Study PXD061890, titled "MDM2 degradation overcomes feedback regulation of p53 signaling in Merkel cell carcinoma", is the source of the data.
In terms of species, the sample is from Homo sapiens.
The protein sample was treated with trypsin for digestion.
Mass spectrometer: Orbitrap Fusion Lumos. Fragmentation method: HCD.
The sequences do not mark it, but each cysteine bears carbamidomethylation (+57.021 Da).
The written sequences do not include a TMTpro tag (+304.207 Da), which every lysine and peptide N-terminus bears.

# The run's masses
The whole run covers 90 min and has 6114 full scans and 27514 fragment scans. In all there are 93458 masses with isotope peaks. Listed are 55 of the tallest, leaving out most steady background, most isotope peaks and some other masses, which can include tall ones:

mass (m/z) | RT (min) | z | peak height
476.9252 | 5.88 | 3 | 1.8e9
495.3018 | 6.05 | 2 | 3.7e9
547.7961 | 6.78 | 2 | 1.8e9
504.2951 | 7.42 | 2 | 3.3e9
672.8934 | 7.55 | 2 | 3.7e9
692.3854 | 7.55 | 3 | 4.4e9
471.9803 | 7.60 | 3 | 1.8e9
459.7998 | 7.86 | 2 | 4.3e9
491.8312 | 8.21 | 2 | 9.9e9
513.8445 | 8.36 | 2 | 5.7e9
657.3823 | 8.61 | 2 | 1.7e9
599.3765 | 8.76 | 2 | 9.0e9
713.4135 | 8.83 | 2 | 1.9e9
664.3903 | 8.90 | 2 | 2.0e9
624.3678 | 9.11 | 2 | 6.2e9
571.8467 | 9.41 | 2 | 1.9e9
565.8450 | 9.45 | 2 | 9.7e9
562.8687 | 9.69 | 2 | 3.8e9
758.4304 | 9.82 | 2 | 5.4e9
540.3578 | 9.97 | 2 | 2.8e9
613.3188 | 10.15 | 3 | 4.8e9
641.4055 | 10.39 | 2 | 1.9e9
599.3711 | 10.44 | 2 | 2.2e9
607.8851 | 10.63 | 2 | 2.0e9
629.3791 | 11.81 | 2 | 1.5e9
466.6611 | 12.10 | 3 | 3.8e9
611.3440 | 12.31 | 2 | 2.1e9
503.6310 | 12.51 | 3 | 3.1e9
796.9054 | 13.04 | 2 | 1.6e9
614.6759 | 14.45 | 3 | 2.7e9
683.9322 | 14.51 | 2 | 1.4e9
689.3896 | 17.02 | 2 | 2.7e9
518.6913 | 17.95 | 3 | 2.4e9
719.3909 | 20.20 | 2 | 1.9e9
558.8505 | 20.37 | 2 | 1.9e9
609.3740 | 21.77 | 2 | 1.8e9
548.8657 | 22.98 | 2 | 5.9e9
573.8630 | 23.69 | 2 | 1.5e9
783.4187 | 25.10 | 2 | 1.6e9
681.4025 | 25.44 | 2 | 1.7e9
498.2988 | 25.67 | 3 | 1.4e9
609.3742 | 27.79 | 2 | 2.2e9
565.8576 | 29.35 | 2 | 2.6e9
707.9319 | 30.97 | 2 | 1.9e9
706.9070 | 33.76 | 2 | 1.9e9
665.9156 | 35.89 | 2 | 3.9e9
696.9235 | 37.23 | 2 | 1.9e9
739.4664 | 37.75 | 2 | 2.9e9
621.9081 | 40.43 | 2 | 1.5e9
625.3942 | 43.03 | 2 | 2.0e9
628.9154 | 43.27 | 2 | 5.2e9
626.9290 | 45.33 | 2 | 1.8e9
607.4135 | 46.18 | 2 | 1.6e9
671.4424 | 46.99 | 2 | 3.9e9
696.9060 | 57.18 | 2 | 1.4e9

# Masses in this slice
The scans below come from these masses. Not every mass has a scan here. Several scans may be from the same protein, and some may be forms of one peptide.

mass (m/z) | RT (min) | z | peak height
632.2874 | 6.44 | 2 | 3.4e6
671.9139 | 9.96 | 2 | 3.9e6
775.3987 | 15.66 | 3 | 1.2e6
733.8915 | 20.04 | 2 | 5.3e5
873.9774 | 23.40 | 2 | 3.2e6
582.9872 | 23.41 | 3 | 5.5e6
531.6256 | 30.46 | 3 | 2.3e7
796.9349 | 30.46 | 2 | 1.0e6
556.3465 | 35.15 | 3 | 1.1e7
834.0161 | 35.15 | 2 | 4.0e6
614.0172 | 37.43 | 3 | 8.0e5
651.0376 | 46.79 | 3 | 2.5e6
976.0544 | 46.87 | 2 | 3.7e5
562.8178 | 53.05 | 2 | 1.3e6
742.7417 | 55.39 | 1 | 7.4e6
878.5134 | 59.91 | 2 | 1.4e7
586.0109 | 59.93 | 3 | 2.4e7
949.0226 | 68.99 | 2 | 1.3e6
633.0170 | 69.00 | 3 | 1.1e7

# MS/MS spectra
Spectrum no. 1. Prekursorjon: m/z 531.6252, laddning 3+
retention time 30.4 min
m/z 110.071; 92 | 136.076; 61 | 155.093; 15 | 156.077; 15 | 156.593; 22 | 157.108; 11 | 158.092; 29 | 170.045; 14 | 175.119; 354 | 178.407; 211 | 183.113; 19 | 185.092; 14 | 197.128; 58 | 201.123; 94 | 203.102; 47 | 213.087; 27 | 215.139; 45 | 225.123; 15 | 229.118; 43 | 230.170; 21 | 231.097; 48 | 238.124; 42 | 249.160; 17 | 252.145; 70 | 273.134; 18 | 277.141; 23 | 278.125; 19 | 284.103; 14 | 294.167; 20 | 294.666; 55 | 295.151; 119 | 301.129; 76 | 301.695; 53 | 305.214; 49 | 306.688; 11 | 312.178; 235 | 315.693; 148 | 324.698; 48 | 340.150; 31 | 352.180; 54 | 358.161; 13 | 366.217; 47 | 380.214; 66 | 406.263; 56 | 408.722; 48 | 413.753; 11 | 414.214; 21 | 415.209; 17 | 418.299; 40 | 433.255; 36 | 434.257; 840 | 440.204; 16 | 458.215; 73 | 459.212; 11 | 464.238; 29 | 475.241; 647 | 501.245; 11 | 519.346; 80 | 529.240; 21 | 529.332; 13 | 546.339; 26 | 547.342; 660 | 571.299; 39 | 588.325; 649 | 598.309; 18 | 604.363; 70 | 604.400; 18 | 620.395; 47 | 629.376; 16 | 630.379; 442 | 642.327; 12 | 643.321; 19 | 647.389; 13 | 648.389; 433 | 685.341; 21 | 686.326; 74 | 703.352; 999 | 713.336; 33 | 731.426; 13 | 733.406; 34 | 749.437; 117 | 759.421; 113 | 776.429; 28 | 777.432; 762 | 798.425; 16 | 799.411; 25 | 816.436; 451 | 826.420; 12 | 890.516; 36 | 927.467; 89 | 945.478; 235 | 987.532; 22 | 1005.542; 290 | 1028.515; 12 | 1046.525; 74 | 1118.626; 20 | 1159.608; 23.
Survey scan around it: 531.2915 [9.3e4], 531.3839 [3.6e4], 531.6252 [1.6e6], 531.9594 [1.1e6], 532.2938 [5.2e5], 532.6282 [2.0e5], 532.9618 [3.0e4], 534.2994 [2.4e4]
Assignment: ELTELDIYHR
Match confidence: 0.99
Source protein: Autophagy-related protein 9A (ATG9A, Q7Z3C6)
Identified fragments: 110.071 imm H, 136.076 imm Y, 156.593 y2(2+), 157.108 y1-18, 158.092 y1-17, 175.119 y1, 197.128 int. LT-18, 201.123 int. LD-28, 203.102 int. TE-28, 213.087 int. TE-18, 215.139 int. LT, 229.118 int. LD, 231.097 int. TE, 238.124 y3(2+), 273.134 int. YH-28, 294.167 y2-18, 294.666 y4(2+), 295.151 y2-17, 301.129 int. YH, 305.214 intact tag, 312.178 y2, 340.150 int. ELD-18, 352.180 y5(2+), 358.161 int. ELD, 406.263 a1, 408.722 y6(2+), 414.214 int. IYH, 434.257 b1, 458.215 y3-17, 464.238 y7-18(2+), 475.241 y3, 519.346 a2, 529.240 int. DIYH, 529.332 b2-18, 547.342 b2, 571.299 y4-17, 588.325 y4, 620.395 a3, 630.379 b3-18, 648.389 b3, 685.341 y5-18, 686.326 y5-17, 703.352 y5, 749.437 a4, 759.421 b4-18, 777.432 b4, 798.425 y6-18, 799.411 y6-17, 816.436 y6, 890.516 b5, 927.467 y7-18, 945.478 y7, 987.532 b6-18, 1005.542 b6, 1028.515 y8-18, 1046.525 y8, 1118.626 b7, 1159.608 y9

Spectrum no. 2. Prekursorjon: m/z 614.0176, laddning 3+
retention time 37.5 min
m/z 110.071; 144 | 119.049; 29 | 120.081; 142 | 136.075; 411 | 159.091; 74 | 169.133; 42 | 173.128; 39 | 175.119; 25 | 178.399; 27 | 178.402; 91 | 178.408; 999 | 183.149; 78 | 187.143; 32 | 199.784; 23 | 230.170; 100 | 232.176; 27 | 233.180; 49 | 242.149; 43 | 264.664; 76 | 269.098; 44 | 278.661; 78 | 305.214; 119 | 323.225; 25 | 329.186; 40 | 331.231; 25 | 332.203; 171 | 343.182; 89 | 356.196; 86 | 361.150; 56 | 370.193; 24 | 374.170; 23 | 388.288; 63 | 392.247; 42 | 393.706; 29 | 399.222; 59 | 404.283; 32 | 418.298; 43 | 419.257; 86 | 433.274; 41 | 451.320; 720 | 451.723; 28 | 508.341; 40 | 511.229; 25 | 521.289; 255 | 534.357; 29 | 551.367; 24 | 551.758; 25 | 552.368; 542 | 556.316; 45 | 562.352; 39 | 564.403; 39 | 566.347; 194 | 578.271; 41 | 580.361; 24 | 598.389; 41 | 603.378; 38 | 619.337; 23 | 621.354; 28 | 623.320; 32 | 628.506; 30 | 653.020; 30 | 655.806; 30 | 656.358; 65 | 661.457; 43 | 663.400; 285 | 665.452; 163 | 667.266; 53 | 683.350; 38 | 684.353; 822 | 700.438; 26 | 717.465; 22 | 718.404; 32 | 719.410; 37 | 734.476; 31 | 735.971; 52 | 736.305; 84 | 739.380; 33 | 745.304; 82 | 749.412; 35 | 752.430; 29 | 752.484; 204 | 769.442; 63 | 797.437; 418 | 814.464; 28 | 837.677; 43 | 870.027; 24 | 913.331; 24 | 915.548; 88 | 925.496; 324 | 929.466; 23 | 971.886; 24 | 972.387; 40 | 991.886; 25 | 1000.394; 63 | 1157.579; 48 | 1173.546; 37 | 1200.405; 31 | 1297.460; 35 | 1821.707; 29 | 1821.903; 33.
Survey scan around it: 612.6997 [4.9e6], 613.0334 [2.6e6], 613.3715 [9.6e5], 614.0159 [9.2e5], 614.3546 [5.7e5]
Assignment: SEYLQYSLTK
Match confidence: 0.99
Source protein: Transcription termination factor 4, mitochondrial (MTERF4, Q7Z6M4)
Identified fragments: 136.075 imm Y, 242.149 int. LQ, 305.214 intact tag, 392.247 b1, 451.320 y1, 521.289 b2, 534.357 y2-18, 552.368 y2, 656.358 a3, 665.452 y3, 684.353 b3, 734.476 y4-18, 752.484 y4, 769.442 a4, 797.437 b4, 915.548 y5, 925.496 b5, 1157.579 b7-18

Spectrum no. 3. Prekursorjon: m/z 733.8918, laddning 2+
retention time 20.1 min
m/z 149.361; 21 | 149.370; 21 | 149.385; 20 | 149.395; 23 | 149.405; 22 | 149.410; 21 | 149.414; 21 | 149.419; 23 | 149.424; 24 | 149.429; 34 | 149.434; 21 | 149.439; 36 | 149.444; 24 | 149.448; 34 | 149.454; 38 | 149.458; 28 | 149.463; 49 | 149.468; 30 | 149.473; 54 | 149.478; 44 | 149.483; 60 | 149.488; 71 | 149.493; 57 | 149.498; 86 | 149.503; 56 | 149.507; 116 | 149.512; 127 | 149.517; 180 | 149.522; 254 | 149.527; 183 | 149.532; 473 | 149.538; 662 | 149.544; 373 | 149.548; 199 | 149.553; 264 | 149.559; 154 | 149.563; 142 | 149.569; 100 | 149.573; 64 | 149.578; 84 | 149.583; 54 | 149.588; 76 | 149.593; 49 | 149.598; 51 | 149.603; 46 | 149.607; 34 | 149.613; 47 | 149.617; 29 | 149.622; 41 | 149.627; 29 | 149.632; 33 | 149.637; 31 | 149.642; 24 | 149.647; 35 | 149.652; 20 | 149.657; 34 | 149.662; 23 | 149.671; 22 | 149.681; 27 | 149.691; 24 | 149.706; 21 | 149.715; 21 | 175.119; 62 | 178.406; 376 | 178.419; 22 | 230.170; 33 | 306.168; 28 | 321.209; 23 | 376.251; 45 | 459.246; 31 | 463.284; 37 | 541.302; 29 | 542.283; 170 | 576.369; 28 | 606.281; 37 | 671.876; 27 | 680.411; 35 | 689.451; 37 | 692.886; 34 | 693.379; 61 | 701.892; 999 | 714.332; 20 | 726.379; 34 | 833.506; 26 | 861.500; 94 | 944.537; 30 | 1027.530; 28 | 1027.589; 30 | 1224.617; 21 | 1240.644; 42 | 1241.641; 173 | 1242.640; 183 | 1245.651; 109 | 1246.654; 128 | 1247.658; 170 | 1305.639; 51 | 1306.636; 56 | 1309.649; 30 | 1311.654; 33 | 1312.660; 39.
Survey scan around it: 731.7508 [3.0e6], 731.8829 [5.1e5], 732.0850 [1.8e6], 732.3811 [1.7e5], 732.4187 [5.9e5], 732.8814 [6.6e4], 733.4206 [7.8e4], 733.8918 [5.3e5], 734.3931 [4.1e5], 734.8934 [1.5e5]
Assignment: ASLLGDM[Oxidation]HFR
Match confidence: 0.90
Source protein: RNA-binding protein FXR2 (FXR2, P51116)
Identified fragments: 175.119 y1, 376.251 b1, 459.246 y3, 463.284 b2, 542.283 y4-64, 576.369 b3, 606.281 y4, 689.451 b4, 701.892 parent-64(2+), 714.332 y6-64, 833.506 a6, 861.500 b6, 944.537 b7-64, 1027.530 y9-64

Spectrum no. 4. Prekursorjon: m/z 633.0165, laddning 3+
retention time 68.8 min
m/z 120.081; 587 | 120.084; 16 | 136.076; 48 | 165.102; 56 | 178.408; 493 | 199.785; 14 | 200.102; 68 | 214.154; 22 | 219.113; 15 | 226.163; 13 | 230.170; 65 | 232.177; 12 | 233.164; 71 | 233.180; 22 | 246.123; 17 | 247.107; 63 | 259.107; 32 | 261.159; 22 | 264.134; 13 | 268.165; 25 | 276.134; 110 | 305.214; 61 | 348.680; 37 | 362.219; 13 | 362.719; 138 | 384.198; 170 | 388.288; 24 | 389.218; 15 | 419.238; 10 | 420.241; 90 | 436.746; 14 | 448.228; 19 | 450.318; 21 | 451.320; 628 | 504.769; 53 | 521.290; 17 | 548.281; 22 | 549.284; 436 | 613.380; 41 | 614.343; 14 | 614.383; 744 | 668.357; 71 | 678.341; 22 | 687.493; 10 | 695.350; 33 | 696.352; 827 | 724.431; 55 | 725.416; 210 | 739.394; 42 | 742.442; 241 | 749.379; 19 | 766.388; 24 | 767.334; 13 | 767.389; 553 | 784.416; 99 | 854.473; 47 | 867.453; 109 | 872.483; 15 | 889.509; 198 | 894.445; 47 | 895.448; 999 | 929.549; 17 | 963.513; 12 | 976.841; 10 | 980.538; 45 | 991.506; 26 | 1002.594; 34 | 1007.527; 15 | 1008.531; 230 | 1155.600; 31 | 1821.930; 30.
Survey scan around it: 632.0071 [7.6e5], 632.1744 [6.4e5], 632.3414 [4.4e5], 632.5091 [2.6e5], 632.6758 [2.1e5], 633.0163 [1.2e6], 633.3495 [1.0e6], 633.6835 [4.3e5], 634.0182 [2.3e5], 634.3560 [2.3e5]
Assignment: DEFAQLFQYK
Match confidence: 0.99
Source protein: Autophagy-related protein 9A (ATG9A, Q7Z3C6)
Identified fragments: 120.081 imm F, 136.076 imm Y, 200.102 int. AQ, 219.113 int. FA, 226.163 y1(2+), 233.164 int. LF-28, 261.159 int. LF, 276.134 int. FQ, 305.214 intact tag, 389.218 int. QLF, 420.241 b1, 436.746 y4-17(2+), 451.320 y1, 521.290 a2, 549.284 b2, 614.383 y2, 668.357 a3, 678.341 b3-18, 696.352 b3, 724.431 y3-18, 725.416 y3-17, 739.394 a4, 742.442 y3, 749.379 b4-18, 767.389 b4, 867.453 a5, 872.483 y4-17, 889.509 y4, 895.448 b5, 980.538 a6, 991.506 b6-17, 1002.594 y5, 1008.531 b6, 1155.600 b7

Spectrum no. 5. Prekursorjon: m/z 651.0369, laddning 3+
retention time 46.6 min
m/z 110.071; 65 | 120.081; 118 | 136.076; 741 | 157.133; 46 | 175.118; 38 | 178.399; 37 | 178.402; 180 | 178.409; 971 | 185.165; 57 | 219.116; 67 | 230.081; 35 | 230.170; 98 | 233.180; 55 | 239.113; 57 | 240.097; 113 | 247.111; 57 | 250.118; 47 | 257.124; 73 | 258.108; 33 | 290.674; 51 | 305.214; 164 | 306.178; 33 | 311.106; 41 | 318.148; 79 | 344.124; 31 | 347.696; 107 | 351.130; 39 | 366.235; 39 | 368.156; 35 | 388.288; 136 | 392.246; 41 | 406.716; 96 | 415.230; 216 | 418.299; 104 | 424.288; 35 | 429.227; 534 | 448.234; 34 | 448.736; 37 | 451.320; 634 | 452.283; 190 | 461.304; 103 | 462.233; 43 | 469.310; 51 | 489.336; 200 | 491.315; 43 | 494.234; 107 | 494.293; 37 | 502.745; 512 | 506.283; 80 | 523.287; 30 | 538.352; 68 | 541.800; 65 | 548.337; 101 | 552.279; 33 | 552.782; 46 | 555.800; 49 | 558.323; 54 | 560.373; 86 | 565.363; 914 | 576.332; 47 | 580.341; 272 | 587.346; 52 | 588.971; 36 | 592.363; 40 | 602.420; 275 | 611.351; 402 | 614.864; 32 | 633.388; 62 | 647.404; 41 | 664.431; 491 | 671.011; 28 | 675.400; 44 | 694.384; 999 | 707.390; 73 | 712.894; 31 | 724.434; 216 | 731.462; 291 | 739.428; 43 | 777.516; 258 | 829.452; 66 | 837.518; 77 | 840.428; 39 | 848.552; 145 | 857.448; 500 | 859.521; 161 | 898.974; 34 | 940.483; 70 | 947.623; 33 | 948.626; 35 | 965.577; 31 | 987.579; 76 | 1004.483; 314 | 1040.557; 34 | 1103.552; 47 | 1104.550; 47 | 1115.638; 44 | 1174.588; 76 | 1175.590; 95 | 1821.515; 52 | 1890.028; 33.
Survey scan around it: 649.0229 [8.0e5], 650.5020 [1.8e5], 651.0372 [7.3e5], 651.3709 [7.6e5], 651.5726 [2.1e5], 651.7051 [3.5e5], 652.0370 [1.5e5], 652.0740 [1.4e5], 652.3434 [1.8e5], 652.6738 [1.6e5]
Assignment: FQNYM[Oxidation]VALVNK
Match confidence: 0.99
Source protein: Autophagy-related protein 9A (ATG9A, Q7Z3C6)
Identified fragments: 120.081 imm F, 136.076 imm Y, 219.116 int. M[Oxidation]V-28, 247.111 int. M[Oxidation]V, 305.214 intact tag, 311.106 int. YM[Oxidation], 318.148 int. M[Oxidation]VA, 424.288 a1, 451.320 y1, 452.283 b1, 548.337 y2-17, 565.363 y2, 580.341 b2, 647.404 y3-17, 664.431 y3, 694.384 b3, 777.516 y4, 829.452 a4, 840.428 b4-17, 848.552 y5, 857.448 b4, 940.483 b5-64, 947.623 y6, 948.626 y6 M+1, 1004.483 b5, 1103.552 b6, 1104.550 b6 M+1, 1174.588 b7, 1175.590 b7 M+1

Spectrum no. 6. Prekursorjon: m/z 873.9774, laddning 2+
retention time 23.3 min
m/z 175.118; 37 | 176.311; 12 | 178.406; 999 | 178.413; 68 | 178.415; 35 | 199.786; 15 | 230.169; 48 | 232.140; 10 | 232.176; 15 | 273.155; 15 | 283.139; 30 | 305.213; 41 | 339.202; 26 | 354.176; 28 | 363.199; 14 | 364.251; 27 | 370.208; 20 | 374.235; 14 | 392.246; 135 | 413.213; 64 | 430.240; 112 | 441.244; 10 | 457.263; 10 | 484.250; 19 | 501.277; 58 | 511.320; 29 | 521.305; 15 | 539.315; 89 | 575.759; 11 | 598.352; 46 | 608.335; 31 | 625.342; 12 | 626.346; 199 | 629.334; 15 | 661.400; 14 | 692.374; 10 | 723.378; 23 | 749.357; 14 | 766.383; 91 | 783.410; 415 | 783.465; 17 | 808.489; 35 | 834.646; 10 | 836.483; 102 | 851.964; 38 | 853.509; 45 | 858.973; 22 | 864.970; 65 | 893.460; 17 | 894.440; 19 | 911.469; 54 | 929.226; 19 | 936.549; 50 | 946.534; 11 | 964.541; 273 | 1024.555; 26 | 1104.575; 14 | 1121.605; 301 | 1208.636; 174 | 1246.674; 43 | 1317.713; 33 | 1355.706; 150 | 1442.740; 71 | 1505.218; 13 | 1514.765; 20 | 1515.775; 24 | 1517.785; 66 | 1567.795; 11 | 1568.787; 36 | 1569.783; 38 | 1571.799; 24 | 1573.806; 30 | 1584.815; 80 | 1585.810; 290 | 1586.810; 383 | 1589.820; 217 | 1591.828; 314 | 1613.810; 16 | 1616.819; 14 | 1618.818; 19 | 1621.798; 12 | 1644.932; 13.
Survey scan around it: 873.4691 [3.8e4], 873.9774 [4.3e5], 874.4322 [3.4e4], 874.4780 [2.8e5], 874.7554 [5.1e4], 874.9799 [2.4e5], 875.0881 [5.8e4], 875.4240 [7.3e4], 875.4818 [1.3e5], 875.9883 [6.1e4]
Assignment: SFSPLQPGQAPTGR
Match confidence: 0.99
Source protein: Autophagy-related protein 9A (ATG9A, Q7Z3C6)
Identified fragments: 175.118 y1, 232.140 y2, 283.139 int. QPG, 305.213 intact tag, 339.202 int. PLQ, 354.176 int. PGQA, 364.251 a1, 392.246 b1, 413.213 y4-17, 430.240 y4, 484.250 y5-17, 501.277 y5, 511.320 a2, 521.305 b2-18, 539.315 b2, 598.352 a3, 608.335 b3-18, 626.346 b3, 629.334 y6, 766.383 y8-17, 783.410 y8, 808.489 a5, 836.483 b5, 864.970 parent-18(2+), 893.460 y9-18, 894.440 y9-17, 911.469 y9, 936.549 a6, 946.534 b6-18, 964.541 b6, 1024.555 y10, 1104.575 y11-17, 1121.605 y11, 1208.636 y12, 1246.674 b9, 1317.713 b10, 1355.706 y13

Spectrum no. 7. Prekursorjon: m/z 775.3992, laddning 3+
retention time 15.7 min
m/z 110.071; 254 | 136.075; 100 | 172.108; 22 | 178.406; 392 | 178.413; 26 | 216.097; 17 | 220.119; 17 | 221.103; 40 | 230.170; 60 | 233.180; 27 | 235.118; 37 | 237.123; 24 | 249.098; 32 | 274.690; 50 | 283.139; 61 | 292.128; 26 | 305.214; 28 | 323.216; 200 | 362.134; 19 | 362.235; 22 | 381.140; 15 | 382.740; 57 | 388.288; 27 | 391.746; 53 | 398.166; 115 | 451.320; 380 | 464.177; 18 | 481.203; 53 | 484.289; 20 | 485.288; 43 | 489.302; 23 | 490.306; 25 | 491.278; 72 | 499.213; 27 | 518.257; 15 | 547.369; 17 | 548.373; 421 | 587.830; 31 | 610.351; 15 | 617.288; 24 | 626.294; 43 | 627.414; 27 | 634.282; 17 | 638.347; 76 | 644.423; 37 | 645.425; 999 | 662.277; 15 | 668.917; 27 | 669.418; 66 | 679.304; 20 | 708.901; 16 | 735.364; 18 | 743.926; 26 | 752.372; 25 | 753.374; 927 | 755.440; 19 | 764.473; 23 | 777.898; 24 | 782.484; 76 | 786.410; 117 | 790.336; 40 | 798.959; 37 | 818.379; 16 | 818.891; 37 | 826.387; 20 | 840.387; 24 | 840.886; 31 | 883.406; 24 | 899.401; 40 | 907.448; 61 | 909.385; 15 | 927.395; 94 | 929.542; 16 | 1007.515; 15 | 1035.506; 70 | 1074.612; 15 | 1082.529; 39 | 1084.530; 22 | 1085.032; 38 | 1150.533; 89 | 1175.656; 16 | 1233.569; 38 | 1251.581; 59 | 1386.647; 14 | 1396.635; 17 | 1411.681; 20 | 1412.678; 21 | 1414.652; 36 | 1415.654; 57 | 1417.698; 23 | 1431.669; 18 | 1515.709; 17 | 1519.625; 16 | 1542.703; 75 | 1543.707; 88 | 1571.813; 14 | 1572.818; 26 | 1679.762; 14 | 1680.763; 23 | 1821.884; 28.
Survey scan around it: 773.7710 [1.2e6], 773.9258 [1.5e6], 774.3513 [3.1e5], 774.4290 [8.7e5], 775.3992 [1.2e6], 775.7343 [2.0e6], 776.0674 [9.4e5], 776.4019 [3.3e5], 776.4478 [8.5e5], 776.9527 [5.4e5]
Assignment: GEFDPGQDTYQHPPK
Match confidence: 0.99
Source protein: Aconitate hydratase, mitochondrial (ACO2, Q99798)
Identified fragments: 110.071 imm H, 136.075 imm Y, 235.118 int. HP, 274.690 y2(2+), 283.139 int. PGQ, 292.128 int. YQ, 305.214 intact tag, 323.216 y3(2+), 362.235 b1, 391.746 y4(2+), 398.166 int. DPGQ, 451.320 y1, 491.278 b2, 499.213 int. PGQDT, 548.373 y2, 587.830 y7(2+), 610.351 a3, 627.414 y3-18, 638.347 b3, 645.425 y3, 662.277 int. PGQDTY, 735.364 b4-18, 753.374 b4, 764.473 y4-18, 777.898 y11-17(2+), 782.484 y4, 786.410 y11(2+), 840.387 b12(2+), 840.886 b12(2+) M+1, 907.448 b6, 1007.515 a7, 1035.506 b7, 1150.533 b8, 1233.569 b9-18, 1251.581 b9, 1386.647 a10, 1396.635 b10-18, 1414.652 b10, 1415.654 b10 M+1, 1542.703 b11, 1543.707 b11 M+1, 1571.813 y11, 1572.818 y11 M+1, 1679.762 b12, 1680.763 b12 M+1

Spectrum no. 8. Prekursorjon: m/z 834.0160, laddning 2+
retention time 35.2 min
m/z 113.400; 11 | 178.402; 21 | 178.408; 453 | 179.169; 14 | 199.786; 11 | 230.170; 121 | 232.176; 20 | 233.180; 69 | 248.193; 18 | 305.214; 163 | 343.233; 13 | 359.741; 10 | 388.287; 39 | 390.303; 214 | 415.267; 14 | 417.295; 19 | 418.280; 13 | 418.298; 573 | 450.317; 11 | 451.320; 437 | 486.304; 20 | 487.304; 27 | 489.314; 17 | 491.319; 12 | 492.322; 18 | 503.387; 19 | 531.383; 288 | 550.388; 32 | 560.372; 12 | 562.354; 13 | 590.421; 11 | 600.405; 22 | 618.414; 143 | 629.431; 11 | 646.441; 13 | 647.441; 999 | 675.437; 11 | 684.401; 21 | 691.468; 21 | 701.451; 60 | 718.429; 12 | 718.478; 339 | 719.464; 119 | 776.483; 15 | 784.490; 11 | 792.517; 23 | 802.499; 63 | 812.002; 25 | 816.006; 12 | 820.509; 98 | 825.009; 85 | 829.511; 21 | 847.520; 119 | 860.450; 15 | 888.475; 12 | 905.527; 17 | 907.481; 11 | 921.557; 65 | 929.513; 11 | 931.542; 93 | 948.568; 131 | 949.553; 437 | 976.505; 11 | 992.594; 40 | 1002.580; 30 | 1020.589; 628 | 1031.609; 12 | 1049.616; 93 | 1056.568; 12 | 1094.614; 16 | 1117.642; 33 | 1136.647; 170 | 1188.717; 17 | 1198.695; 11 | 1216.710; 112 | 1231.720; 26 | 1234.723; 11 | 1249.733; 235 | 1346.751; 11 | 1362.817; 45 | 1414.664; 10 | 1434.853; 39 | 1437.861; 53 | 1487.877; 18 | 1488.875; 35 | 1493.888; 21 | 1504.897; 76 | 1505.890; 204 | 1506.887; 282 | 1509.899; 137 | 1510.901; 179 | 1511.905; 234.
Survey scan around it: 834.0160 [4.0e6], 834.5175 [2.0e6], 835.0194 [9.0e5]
Assignment: ILSTTEAPVK
Match confidence: 0.99
Source protein: RNA-binding protein FXR2 (FXR2, P51116)
Identified fragments: 305.214 intact tag, 390.303 a1, 418.298 b1, 451.320 y1, 503.387 a2, 531.383 b2, 550.388 y2, 590.421 a3, 600.405 b3-18, 618.414 b3, 629.431 y3-18, 647.441 y3, 691.468 a4, 701.451 b4-18, 718.478 y4, 719.464 b4, 792.517 a5, 802.499 b5-18, 820.509 b5, 825.009 parent-18(2+), 829.511 y5-18, 847.520 y5, 921.557 a6, 931.542 b6-18, 948.568 y6, 949.553 b6, 992.594 a7, 1002.580 b7-18, 1020.589 b7, 1031.609 y7-18, 1049.616 y7, 1117.642 b8, 1136.647 y8, 1188.717 a9, 1198.695 b9-18, 1216.710 b9, 1231.720 y9-18, 1249.733 y9

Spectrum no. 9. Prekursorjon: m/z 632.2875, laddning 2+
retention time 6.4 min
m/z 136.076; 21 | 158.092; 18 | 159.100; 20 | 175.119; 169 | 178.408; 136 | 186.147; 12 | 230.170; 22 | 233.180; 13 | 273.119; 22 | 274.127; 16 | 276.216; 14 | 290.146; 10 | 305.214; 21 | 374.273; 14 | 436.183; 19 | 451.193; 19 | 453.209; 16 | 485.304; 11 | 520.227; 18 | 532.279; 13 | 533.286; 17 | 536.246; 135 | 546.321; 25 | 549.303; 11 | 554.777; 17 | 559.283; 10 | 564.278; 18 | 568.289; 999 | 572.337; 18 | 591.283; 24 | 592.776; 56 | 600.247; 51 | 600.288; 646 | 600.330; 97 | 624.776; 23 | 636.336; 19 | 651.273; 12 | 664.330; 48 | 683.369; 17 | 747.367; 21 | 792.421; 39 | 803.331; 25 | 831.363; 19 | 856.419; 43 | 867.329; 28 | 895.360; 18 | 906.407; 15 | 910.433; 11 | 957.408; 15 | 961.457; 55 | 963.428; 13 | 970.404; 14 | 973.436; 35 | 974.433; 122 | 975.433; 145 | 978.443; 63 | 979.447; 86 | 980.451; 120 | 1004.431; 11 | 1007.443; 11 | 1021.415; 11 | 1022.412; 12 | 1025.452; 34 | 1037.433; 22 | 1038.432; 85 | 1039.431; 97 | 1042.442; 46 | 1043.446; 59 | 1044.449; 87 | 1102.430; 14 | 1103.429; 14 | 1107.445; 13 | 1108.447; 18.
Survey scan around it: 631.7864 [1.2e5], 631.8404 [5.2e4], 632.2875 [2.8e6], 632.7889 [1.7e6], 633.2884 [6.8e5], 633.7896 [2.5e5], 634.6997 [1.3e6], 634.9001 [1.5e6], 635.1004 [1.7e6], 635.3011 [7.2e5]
Assignment: no confident match

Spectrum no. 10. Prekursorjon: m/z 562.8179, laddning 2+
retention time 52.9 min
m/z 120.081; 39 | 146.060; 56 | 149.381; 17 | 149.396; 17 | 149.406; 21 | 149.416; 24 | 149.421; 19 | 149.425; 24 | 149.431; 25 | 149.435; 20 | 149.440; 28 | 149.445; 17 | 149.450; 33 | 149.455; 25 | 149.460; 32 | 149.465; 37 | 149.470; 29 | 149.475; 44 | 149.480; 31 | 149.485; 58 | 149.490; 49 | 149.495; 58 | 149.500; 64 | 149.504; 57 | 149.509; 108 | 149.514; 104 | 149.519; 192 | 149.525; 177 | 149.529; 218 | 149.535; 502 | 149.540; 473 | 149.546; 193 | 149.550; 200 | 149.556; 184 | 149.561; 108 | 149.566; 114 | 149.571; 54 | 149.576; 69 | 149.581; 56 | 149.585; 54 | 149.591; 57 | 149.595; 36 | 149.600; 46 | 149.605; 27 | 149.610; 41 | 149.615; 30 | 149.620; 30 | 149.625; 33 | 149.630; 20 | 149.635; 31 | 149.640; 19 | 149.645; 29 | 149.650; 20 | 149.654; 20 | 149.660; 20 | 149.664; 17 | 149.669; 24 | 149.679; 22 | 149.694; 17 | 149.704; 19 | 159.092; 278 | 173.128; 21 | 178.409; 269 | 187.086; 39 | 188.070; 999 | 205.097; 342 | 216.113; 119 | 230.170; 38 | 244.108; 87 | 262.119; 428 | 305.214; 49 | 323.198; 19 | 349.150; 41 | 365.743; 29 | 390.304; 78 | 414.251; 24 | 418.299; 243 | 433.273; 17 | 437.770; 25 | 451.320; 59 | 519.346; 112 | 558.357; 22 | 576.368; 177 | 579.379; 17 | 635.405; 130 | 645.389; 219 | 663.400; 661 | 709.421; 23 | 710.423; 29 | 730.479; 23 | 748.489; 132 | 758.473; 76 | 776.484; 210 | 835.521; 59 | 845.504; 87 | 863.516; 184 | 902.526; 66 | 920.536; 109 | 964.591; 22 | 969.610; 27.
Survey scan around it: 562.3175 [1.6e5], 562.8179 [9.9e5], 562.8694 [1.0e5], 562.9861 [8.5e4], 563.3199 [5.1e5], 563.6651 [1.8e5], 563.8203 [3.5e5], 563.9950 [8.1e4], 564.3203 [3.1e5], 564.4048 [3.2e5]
Assignment: LTGSLSGW
Match confidence: 0.99
Source protein: Aconitate hydratase, mitochondrial (ACO2, Q99798)
Identified fragments: 159.092 imm W, 187.086 y1-18, 205.097 y1, 244.108 y2-18, 262.119 y2, 305.214 intact tag, 349.150 y3, 390.304 a1, 418.299 b1, 519.346 b2, 558.357 b3-18, 576.368 b3, 635.405 a4, 645.389 b4-18, 663.400 b4, 748.489 a5, 758.473 b5-18, 776.484 b5, 835.521 a6, 845.504 b6-18, 863.516 b6, 902.526 b7-18, 920.536 b7

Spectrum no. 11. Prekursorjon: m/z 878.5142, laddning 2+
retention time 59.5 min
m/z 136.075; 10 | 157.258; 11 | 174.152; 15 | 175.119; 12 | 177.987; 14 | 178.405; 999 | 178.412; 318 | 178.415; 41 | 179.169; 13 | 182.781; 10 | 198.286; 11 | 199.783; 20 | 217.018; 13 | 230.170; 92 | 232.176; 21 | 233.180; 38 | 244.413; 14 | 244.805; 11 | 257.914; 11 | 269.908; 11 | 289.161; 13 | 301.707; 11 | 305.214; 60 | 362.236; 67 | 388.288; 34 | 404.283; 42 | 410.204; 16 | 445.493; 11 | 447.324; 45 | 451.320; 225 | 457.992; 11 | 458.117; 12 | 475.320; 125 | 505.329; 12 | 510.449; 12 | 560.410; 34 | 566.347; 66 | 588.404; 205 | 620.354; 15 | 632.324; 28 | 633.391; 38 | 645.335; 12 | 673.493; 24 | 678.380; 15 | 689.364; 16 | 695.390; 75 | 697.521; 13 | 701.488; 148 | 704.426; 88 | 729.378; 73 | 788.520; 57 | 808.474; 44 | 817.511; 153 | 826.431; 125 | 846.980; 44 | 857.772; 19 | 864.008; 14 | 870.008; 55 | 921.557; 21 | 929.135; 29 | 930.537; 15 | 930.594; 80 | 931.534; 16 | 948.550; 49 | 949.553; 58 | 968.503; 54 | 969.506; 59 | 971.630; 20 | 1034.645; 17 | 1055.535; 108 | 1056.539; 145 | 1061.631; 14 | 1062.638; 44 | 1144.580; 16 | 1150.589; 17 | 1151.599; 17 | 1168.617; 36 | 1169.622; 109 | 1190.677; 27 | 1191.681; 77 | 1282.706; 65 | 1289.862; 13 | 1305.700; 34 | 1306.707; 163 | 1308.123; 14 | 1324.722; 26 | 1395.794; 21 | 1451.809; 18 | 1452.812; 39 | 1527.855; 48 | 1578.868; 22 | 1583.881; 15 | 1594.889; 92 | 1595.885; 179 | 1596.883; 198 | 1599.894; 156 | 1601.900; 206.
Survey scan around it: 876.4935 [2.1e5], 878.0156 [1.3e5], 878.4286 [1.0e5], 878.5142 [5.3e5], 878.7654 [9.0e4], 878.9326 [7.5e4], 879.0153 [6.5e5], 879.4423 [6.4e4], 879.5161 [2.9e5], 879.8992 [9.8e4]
Assignment: GLLLSCIEDK
Match confidence: 0.99
Source protein: 2-oxoisovalerate dehydrogenase subunit beta, mitochondrial (BCKDHB, P21953)
Identified fragments: 305.214 intact tag, 362.236 b1, 447.324 a2, 451.320 y1, 475.320 b2, 560.410 a3, 566.347 y2, 588.404 b3, 673.493 a4, 695.390 y3, 701.488 b4, 788.520 b5, 808.474 y4, 930.537 b6-18, 931.534 b6-18 M+1, 948.550 b6, 949.553 b6 M+1, 968.503 y5, 969.506 y5 M+1, 1055.535 y6, 1061.631 b7, 1151.599 y7-17, 1168.617 y7, 1190.677 b8, 1305.700 b9

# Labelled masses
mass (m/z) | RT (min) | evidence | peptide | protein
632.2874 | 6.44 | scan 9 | unknown | -
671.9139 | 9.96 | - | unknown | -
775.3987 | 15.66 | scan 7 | GEFDPGQDTYQHPPK | ACO2
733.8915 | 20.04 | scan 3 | ASLLGDM[Oxidation]HFR | FXR2
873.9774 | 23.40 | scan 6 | SFSPLQPGQAPTGR | ATG9A
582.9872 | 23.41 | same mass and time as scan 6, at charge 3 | SFSPLQPGQAPTGR | ATG9A
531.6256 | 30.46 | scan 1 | ELTELDIYHR | ATG9A
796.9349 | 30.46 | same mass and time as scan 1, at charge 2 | ELTELDIYHR | ATG9A
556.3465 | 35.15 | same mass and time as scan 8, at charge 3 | ILSTTEAPVK | FXR2
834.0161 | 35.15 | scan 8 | ILSTTEAPVK | FXR2
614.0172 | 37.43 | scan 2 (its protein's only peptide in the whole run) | SEYLQYSLTK | MTERF4 (rests on one peptide)
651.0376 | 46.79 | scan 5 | FQNYM[Oxidation]VALVNK | ATG9A
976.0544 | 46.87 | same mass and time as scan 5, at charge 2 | FQNYM[Oxidation]VALVNK | ATG9A
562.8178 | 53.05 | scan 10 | LTGSLSGW | ACO2
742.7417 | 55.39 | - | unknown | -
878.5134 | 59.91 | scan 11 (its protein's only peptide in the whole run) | GLLLSCIEDK | BCKDHB (rests on one peptide)
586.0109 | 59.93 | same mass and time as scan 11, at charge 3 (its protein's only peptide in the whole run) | GLLLSCIEDK | BCKDHB (rests on one peptide)
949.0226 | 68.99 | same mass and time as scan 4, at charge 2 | DEFAQLFQYK | ATG9A
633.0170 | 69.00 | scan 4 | DEFAQLFQYK | ATG9A

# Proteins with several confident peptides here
- Scans 1, 4, 5 and 6: 4 peptides of Autophagy-related protein 9A (ATG9A, Q7Z3C6). These scans cover residues 202-211, 215-225, 463-472 and 654-667 of its 839 residues.
- Scans 3 and 8: 2 peptides of RNA-binding protein FXR2 (FXR2, P51116). These scans cover residues 180-189 and 191-200 of its 673 residues.
- Scans 7 and 10: 2 peptides of Aconitate hydratase, mitochondrial (ACO2, Q99798). These scans cover residues 234-241 and 535-549 of its 780 residues.